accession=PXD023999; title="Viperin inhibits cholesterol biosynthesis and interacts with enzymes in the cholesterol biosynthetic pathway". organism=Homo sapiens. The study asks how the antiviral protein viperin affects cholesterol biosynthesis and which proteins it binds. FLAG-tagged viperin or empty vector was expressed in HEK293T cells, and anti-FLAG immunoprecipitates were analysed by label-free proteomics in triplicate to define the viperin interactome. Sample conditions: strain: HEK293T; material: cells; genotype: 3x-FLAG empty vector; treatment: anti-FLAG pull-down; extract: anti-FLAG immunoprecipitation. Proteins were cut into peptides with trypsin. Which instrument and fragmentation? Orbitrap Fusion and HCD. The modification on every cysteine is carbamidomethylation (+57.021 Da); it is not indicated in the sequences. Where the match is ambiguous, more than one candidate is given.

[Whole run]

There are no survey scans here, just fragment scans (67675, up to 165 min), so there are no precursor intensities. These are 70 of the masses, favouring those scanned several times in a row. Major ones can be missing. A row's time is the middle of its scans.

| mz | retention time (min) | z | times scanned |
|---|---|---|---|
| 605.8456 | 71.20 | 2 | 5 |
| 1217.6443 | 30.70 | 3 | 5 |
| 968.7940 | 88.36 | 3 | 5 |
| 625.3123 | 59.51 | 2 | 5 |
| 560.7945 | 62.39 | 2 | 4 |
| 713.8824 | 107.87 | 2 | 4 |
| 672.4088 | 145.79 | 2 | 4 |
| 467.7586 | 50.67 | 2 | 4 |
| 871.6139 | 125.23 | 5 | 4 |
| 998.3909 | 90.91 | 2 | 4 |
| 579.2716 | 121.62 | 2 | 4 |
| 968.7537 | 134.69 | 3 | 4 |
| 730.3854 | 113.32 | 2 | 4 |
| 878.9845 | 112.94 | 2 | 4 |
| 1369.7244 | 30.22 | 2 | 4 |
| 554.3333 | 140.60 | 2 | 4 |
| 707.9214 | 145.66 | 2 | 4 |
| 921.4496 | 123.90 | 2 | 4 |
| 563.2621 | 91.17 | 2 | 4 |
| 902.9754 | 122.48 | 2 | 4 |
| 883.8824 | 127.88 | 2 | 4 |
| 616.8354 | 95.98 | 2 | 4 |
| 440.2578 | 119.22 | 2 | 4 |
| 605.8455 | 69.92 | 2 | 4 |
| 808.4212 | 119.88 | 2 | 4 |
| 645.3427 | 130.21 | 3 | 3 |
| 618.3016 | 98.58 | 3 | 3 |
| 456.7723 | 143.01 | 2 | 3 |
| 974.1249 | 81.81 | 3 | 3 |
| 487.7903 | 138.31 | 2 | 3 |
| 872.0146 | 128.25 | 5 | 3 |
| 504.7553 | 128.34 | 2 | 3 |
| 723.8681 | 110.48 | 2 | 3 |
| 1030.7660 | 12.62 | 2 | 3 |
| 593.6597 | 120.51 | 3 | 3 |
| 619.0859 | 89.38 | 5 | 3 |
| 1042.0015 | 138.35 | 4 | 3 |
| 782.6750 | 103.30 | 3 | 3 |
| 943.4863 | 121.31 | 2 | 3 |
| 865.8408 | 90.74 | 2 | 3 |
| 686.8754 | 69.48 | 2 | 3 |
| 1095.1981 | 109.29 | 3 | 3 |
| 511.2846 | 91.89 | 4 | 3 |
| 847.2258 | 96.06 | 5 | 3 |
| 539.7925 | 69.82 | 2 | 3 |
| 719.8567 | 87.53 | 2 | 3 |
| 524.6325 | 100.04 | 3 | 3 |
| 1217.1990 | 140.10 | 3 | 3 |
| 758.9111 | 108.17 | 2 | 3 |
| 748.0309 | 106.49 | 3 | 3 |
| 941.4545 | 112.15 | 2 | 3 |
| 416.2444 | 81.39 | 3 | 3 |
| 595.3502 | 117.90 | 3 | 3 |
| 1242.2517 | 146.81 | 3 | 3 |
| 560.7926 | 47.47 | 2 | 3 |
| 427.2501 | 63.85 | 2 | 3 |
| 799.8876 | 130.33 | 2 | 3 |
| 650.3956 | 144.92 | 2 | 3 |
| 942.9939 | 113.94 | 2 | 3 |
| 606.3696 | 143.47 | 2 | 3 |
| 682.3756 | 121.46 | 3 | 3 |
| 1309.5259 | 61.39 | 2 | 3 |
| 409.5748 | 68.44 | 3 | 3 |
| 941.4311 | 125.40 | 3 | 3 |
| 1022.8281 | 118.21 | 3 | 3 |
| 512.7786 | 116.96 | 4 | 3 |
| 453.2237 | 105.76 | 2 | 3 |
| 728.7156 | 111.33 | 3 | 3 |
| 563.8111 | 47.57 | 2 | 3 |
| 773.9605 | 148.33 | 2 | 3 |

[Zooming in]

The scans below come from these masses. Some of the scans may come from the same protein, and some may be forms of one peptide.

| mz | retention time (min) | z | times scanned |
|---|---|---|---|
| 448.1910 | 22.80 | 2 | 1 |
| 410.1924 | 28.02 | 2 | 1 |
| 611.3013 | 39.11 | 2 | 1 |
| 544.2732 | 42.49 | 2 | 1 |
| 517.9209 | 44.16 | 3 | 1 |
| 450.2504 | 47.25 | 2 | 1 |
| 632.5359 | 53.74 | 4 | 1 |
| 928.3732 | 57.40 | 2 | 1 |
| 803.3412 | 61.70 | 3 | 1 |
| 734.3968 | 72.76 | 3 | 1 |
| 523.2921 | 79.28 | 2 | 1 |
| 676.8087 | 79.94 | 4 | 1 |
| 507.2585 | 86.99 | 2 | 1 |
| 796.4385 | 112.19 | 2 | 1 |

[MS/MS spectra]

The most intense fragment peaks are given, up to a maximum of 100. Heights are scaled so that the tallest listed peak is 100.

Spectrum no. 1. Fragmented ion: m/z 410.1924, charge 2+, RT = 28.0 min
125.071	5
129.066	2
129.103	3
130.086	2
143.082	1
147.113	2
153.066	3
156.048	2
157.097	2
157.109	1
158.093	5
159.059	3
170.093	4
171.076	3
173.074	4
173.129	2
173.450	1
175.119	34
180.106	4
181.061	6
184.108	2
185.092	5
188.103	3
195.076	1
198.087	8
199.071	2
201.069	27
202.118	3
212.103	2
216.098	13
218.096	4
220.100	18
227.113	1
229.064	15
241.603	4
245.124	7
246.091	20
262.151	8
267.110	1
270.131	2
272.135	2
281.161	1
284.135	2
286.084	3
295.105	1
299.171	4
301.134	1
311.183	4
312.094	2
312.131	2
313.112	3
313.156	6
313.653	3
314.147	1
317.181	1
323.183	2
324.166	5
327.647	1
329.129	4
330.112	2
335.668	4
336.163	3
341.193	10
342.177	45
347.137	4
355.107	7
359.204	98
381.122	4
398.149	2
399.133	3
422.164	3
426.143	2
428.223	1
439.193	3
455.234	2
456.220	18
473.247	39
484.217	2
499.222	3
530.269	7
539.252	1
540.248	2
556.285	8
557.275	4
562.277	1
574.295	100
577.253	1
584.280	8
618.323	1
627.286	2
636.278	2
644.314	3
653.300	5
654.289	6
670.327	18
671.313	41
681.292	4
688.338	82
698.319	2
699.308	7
Assignment: MNTNPSR (0.99)
Protein: Large ribosomal subunit protein uL13 (RPL13A, P40429)
Annotated peaks:
mz,ion
175.119,y1
262.151,y2
359.204,y3
473.247,y4
574.295,y5
688.338,y6
246.091,b2
347.137,b3
157.109,y1-H2O
158.093,y1-NH3
245.124,y2-NH3
341.193,y3-H2O
342.177,y3-NH3
455.234,y4-H2O
456.220,y4-NH3
556.285,y5-H2O
670.327,y6-H2O
671.313,y6-NH3
335.668,y6-H2O^2
229.064,b2-NH3
329.129,b3-H2O
330.112,b3-NH3
218.096,a2
157.097,internal PS-CO
184.108,internal NP-CO
185.092,internal PS
188.103,internal NT-CO
198.087,internal NT-H2O
212.103,internal NP
216.098,internal NT

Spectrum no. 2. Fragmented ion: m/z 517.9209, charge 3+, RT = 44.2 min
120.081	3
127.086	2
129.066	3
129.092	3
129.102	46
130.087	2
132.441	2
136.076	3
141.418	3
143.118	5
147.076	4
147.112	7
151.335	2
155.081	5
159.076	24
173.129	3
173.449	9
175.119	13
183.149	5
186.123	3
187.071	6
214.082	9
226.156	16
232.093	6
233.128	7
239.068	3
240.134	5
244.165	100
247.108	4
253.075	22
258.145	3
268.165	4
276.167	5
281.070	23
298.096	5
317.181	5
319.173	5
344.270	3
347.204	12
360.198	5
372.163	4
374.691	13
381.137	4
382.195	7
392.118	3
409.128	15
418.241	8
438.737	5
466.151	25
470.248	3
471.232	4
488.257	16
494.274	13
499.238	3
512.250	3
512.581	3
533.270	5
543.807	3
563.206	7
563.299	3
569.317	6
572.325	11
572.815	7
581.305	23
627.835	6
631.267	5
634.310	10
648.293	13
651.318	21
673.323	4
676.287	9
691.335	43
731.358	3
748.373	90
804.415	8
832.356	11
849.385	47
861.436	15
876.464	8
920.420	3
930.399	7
Assignment: CHQ(-nh3)GPIKPYQQGR (0.75)
Protein: Nuclear pore complex protein Nup153 (NUP153, P49790), if the peptide is right
Annotated peaks:
mz,ion
175.119,y1
360.198,y3
488.257,y4
651.318,y5
748.373,y6
374.691,y6^2
876.464,y7
438.737,y7^2
543.807,y9^2
572.325,y10^2
627.835,y11^2
298.096,b2
409.128,b3
466.151,b4
563.206,b5
676.287,b6
470.248,y4-H2O
471.232,y4-NH3
381.137,a3
648.293,a6
512.250,p-NH3^3
268.165,internal GPI
136.076,imm(Y)
512.581,p-NH3^3 M+1

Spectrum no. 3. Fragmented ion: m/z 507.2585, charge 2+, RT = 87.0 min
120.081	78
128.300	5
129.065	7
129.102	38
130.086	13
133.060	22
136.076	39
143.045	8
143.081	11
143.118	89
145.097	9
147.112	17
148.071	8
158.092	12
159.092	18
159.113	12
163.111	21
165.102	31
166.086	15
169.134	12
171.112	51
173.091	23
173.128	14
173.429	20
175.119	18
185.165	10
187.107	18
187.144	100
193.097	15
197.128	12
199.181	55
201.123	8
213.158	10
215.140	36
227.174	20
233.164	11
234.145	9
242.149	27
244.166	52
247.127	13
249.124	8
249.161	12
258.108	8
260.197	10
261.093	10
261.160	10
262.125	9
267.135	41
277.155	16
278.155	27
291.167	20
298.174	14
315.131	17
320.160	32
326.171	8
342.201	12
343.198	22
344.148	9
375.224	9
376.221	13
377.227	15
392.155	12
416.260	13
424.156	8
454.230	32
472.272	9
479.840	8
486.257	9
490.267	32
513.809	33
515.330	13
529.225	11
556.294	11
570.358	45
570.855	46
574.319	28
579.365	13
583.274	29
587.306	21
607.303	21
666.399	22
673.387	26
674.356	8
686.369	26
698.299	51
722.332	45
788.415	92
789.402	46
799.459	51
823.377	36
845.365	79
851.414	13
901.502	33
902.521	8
Assignment: unknown
Several fragments fit a peptide of similar m/z: ILDVAQDLK (2+), giving y1 147.112, b2 227.174, y2 260.197, b3 342.201, y3 375.224, y5 574.319, y6 673.387, y7 788.415, y8 901.502

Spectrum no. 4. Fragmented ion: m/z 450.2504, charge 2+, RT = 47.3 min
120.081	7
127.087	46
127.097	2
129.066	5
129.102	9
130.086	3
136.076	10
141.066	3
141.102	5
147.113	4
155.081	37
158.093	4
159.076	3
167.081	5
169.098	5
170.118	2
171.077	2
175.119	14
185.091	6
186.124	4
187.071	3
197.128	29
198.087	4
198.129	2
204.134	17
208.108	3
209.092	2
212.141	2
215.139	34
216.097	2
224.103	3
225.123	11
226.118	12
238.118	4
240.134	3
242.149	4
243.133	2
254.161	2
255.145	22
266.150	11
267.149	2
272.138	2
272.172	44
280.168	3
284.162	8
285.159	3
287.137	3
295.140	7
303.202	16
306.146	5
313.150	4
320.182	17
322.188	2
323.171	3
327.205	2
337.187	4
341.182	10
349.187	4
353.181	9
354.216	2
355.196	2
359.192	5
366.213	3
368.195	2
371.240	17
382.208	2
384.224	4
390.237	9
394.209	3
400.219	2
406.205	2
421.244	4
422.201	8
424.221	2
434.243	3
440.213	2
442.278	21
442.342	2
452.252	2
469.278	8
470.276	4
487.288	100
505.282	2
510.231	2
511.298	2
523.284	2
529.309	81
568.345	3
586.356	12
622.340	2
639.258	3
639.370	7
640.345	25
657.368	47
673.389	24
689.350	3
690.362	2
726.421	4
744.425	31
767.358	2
Assignment: ELQSAVPR (0.99)
Protein: Bystin (BYSL, Q13895)
Annotated peaks:
mz,ion
175.119,y1
272.172,y2
371.240,y3
442.278,y4
529.309,y5
657.368,y6
243.133,b2
158.093,y1-NH3
254.161,y2-H2O
255.145,y2-NH3
354.216,y3-NH3
511.298,y5-H2O
640.345,y6-NH3
320.182,y6-H2O^2
225.123,b2-H2O
353.181,b3-H2O
440.213,b4-H2O
215.139,a2
287.137,internal QSA
355.196,internal SAVP
400.219,internal LQSA
Probable co-eluting peptide: GPASVPSVGK (2+), giving y1 147.113, b2 155.081, y2 204.134, b3 226.118, y3 303.202, b4 313.150, y4 390.237, y5 487.288, y6 586.356, y7 673.389, y8 744.425

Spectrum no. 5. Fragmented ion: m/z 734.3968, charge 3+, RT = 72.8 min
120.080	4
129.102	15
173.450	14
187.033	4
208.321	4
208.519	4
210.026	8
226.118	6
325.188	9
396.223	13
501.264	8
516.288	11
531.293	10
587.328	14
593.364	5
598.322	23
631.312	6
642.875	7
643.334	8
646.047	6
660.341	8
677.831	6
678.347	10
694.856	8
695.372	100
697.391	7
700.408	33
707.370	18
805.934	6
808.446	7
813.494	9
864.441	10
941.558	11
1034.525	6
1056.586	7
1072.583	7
Assignment: GVGGQEKHAPLADQILAGNAVR (0.90)
Protein: Bystin (BYSL, Q13895)
Annotated peaks:
mz,ion
516.288,y5
587.328,y6
700.408,y7
813.494,y8
941.558,y9
1056.586,y10
1072.583,y21^2
864.441,b9
694.856,b14^2
129.102,a2

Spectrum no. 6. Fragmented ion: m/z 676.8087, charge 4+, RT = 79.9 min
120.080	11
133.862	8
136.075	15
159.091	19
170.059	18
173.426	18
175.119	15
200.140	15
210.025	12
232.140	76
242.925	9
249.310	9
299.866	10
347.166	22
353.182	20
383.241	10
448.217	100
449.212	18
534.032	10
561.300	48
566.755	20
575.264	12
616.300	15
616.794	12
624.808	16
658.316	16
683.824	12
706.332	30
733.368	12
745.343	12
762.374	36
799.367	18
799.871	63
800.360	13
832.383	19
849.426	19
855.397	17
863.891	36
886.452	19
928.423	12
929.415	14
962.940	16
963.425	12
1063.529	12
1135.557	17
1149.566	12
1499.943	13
Assignment: WPENKEDHLVYADEESSNITDGR (0.99)
Protein: Nuclear pore complex protein Nup153 (NUP153, P49790)
Annotated peaks:
mz,ion
175.119,y1
232.140,y2
347.166,y3
448.217,y4
561.300,y5
762.374,y7
575.264,b9^2
624.808,b10^2
706.332,b11^2
799.367,b13^2
863.891,b14^2
928.423,b15^2
658.316,y6-NH3
745.343,y7-NH3
832.383,y8-NH3
566.755,b9-NH3^2
616.300,b10-NH3^2
963.425,b16-NH3^2
136.075,imm(Y)
159.091,imm(W)

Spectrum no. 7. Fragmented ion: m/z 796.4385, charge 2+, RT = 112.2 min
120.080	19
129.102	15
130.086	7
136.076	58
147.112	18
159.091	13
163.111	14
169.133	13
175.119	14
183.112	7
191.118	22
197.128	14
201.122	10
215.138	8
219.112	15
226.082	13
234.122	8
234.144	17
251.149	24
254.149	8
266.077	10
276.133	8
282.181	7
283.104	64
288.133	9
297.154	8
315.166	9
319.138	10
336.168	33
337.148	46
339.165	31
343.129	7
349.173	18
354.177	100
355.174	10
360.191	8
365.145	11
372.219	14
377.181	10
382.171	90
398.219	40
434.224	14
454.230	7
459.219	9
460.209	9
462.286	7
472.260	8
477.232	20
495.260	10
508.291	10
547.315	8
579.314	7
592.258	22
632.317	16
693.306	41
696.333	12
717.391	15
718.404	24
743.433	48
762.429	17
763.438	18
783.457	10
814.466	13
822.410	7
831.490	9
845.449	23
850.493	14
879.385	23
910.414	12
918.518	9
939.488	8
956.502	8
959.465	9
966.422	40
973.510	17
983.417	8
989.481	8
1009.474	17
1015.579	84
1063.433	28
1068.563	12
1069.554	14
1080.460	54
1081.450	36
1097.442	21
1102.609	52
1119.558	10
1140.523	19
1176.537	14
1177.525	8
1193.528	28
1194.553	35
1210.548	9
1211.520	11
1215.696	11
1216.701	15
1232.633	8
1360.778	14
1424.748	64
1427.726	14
Assignment: AFGTLSPSLGNSSILK (0.99)
Protein: Nuclear pore complex protein Nup153 (NUP153, P49790)
Annotated peaks:
mz,ion
147.112,y1
718.404,y7
831.490,y8
918.518,y9
1015.579,y10
508.291,y10^2
1102.609,y11
1215.696,y12
219.112,b2
276.133,b3
377.181,b4
129.102,y1-H2O
130.086,y1-NH3
814.466,y8-NH3
472.260,b5-H2O
191.118,a2
120.080,imm(F)
1216.701,y12 M+1

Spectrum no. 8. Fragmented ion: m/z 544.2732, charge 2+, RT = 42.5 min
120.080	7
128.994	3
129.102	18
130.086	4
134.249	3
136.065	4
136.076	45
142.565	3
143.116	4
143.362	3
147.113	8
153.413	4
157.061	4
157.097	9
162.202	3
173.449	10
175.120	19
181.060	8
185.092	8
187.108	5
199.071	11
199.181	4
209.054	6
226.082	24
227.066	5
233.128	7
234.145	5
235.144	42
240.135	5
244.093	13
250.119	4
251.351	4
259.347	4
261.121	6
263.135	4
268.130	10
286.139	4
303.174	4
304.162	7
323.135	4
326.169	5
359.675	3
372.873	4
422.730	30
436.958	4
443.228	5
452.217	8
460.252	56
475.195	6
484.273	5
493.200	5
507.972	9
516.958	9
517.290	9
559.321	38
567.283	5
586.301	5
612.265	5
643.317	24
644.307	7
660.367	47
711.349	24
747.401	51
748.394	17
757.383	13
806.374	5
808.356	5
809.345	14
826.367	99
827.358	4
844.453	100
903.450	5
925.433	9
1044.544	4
Assignment: ENPSTVGVER (0.99)
Protein: Exonuclease 1 (EXO1, Q9UQ84)
Annotated peaks:
mz,ion
175.120,y1
304.162,y2
460.252,y4
559.321,y5
660.367,y6
747.401,y7
844.453,y8
422.730,y8^2
244.093,b2
443.228,y4-NH3
226.082,b2-H2O
227.066,b2-NH3
323.135,b3-H2O
129.102,internal VG-CO
157.097,internal VG
185.092,internal PS
268.130,internal PST-H2O
286.139,internal PST

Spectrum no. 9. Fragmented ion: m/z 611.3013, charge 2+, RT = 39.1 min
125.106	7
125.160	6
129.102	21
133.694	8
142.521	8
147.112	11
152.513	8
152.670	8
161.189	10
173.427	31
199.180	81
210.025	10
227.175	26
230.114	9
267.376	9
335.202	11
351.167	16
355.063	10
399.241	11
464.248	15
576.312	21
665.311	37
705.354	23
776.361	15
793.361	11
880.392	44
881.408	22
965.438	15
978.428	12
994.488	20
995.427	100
Assignment: LLDSQSDQTSK (0.99)
Protein: Exonuclease 1 (EXO1, Q9UQ84)
Annotated peaks:
mz,ion
147.112,y1
665.311,y6
793.361,y7
880.392,y8
995.427,y9
227.175,b2
129.102,y1-H2O
199.180,a2
230.114,internal QT

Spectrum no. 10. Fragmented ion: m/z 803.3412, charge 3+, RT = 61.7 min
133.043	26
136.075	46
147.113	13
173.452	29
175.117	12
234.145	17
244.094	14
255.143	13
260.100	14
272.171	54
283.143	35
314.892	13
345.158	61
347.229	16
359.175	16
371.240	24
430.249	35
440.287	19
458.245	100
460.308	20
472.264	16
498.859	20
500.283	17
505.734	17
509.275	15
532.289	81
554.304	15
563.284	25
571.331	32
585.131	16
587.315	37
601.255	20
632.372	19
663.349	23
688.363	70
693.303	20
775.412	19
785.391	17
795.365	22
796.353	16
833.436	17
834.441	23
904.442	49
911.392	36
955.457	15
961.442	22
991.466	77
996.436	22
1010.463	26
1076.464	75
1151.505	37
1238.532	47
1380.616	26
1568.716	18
Assignment: YFNKNEDVCSCSTDTSEVPR (0.99)
Protein: Nuclear pore complex protein Nup153 (NUP153, P49790)
Annotated peaks:
mz,ion
175.117,y1
272.171,y2
371.240,y3
500.283,y4
587.315,y5
688.363,y6
904.442,y8
991.466,y9
1151.505,y10
1238.532,y11
796.353,b6
911.392,b7
1010.463,b8
505.734,b8^2
255.143,y2-NH3
785.391,y7-H2O
283.143,a2
133.043,imm(C(cam))
136.075,imm(Y)

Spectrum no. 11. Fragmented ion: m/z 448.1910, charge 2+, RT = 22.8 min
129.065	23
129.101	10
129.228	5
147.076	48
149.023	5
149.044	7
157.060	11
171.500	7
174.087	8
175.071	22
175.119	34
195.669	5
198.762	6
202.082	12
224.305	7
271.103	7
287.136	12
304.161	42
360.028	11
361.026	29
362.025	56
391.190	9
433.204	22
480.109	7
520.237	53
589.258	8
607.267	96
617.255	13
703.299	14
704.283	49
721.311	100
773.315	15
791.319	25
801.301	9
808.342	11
Assignment: SSNSSEER (0.99)
Protein: Pre-mRNA-splicing regulator WTAP (WTAP, Q15007)
Annotated peaks:
mz,ion
175.119,y1
304.161,y2
433.204,y3
520.237,y4
607.267,y5
721.311,y6
808.342,y7
175.071,b2
287.136,y2-NH3
589.258,y5-H2O
703.299,y6-H2O
704.283,y6-NH3
791.319,y7-NH3
157.060,b2-H2O
271.103,b3-H2O
147.076,a2
174.087,internal SN-CO
202.082,internal SN

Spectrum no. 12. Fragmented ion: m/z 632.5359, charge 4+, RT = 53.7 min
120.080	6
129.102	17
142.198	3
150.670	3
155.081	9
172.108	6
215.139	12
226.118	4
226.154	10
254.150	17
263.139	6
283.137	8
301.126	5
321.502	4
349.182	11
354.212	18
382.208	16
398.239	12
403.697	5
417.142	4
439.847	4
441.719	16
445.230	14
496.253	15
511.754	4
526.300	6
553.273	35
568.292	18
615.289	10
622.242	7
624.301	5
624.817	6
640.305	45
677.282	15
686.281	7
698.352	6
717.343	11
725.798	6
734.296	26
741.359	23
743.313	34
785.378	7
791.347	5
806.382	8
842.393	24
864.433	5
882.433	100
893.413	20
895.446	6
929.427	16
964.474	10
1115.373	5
Assignment: EIKDSTSQHDDDNISTTSGFSSR (0.90)
Protein: Nuclear pore complex protein Nup153 (NUP153, P49790)
Annotated peaks:
mz,ion
349.182,y3
496.253,y4
553.273,y5
640.305,y6
741.359,y7
842.393,y8
929.427,y9
686.281,b12^2
743.313,b13^2
677.282,b12-H2O^2
734.296,b13-H2O^2
791.347,b14-NH3^2
215.139,a2
120.080,imm(F)

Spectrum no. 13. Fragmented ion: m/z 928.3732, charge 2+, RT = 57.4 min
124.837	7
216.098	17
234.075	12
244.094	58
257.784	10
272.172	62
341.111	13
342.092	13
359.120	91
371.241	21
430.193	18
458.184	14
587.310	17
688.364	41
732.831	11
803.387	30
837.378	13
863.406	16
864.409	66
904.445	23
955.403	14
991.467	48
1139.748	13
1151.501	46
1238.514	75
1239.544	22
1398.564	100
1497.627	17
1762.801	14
Compared with scan 10, the neutral mass is about 552.27 Da lighter. Recurring here: that scan's y2, y3, y5, y6, y8, y9, y10 and y11. Moved by the same mass: that scan's b7 to 359.120 (b3 here), b8 to 458.184 (b4 here).
Assignment: NEDVCSCSTDTSEVPR (0.99)
Protein: Nuclear pore complex protein Nup153 (NUP153, P49790)
Annotated peaks:
mz,ion
272.172,y2
371.241,y3
587.310,y5
688.364,y6
803.387,y7
904.445,y8
991.467,y9
1151.501,y10
1238.514,y11
1398.564,y12
1497.627,y13
244.094,b2
359.120,b3
458.184,b4
341.111,b3-H2O
342.092,b3-NH3
216.098,a2
430.193,a4

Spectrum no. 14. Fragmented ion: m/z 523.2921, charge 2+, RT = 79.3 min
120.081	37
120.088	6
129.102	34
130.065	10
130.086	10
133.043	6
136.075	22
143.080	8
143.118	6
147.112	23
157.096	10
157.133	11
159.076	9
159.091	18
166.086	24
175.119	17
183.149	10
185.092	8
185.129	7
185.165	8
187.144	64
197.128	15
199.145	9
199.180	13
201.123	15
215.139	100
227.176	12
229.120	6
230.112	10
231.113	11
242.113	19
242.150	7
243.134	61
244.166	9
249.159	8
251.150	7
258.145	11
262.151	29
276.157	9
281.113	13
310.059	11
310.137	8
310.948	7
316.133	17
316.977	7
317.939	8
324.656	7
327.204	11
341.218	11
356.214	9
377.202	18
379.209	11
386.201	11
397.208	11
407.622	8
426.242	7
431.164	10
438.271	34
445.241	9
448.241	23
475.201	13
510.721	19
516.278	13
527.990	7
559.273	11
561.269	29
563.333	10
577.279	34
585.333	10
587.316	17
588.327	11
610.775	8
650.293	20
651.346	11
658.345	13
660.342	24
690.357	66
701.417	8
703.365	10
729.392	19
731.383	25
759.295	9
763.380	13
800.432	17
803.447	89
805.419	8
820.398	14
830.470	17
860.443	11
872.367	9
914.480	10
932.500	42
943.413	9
Assignment: IELLEATEK (0.99)
Protein: Structural maintenance of chromosomes protein 5 (SMC5, Q8IY18)
Annotated peaks:
mz,ion
147.112,y1
276.157,y2
377.202,y3
448.241,y4
577.279,y5
690.357,y6
803.447,y7
932.500,y8
243.134,b2
356.214,b3
129.102,y1-H2O
130.086,y1-NH3
258.145,y2-H2O
559.273,y5-H2O
914.480,y8-H2O
215.139,a2

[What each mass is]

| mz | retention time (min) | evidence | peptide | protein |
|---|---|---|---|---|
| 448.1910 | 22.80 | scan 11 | SSNSSEER | WTAP |
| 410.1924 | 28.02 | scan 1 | MNTNPSR | RPL13A |
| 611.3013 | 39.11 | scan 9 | LLDSQSDQTSK | EXO1 |
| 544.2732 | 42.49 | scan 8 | ENPSTVGVER | EXO1 |
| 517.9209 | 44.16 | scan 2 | CHQ(-nh3)GPIKPYQQGR (uncertain) | NUP153, if the peptide is right |
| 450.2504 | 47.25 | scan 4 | ELQSAVPR | BYSL |
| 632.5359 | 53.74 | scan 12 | EIKDSTSQHDDDNISTTSGFSSR | NUP153 |
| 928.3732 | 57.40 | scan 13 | NEDVCSCSTDTSEVPR | NUP153 |
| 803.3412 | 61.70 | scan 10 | YFNKNEDVCSCSTDTSEVPR | NUP153 |
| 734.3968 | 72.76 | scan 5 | GVGGQEKHAPLADQILAGNAVR | BYSL |
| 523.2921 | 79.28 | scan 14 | IELLEATEK | SMC5 |
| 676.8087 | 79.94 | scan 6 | WPENKEDHLVYADEESSNITDGR | NUP153 |
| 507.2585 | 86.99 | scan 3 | unknown | - |
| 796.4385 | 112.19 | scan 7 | AFGTLSPSLGNSSILK | NUP153 |

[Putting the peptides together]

- Scans 4 and 5: 2 peptides of Bystin (BYSL, Q13895). These scans cover residues 9-30 and 420-427 of its 437 residues.
- Scans 6, 7, 10, 12 and 13: 5 peptides of Nuclear pore complex protein Nup153 (NUP153, P49790). These scans cover residues 58-100, 168-190 and 235-250 of its 1475 residues. Scan 2 may belong here too.
- Scans 8 and 9: 2 peptides of Exonuclease 1 (EXO1, Q9UQ84). These scans cover residues 392-401 and 711-721 of its 846 residues.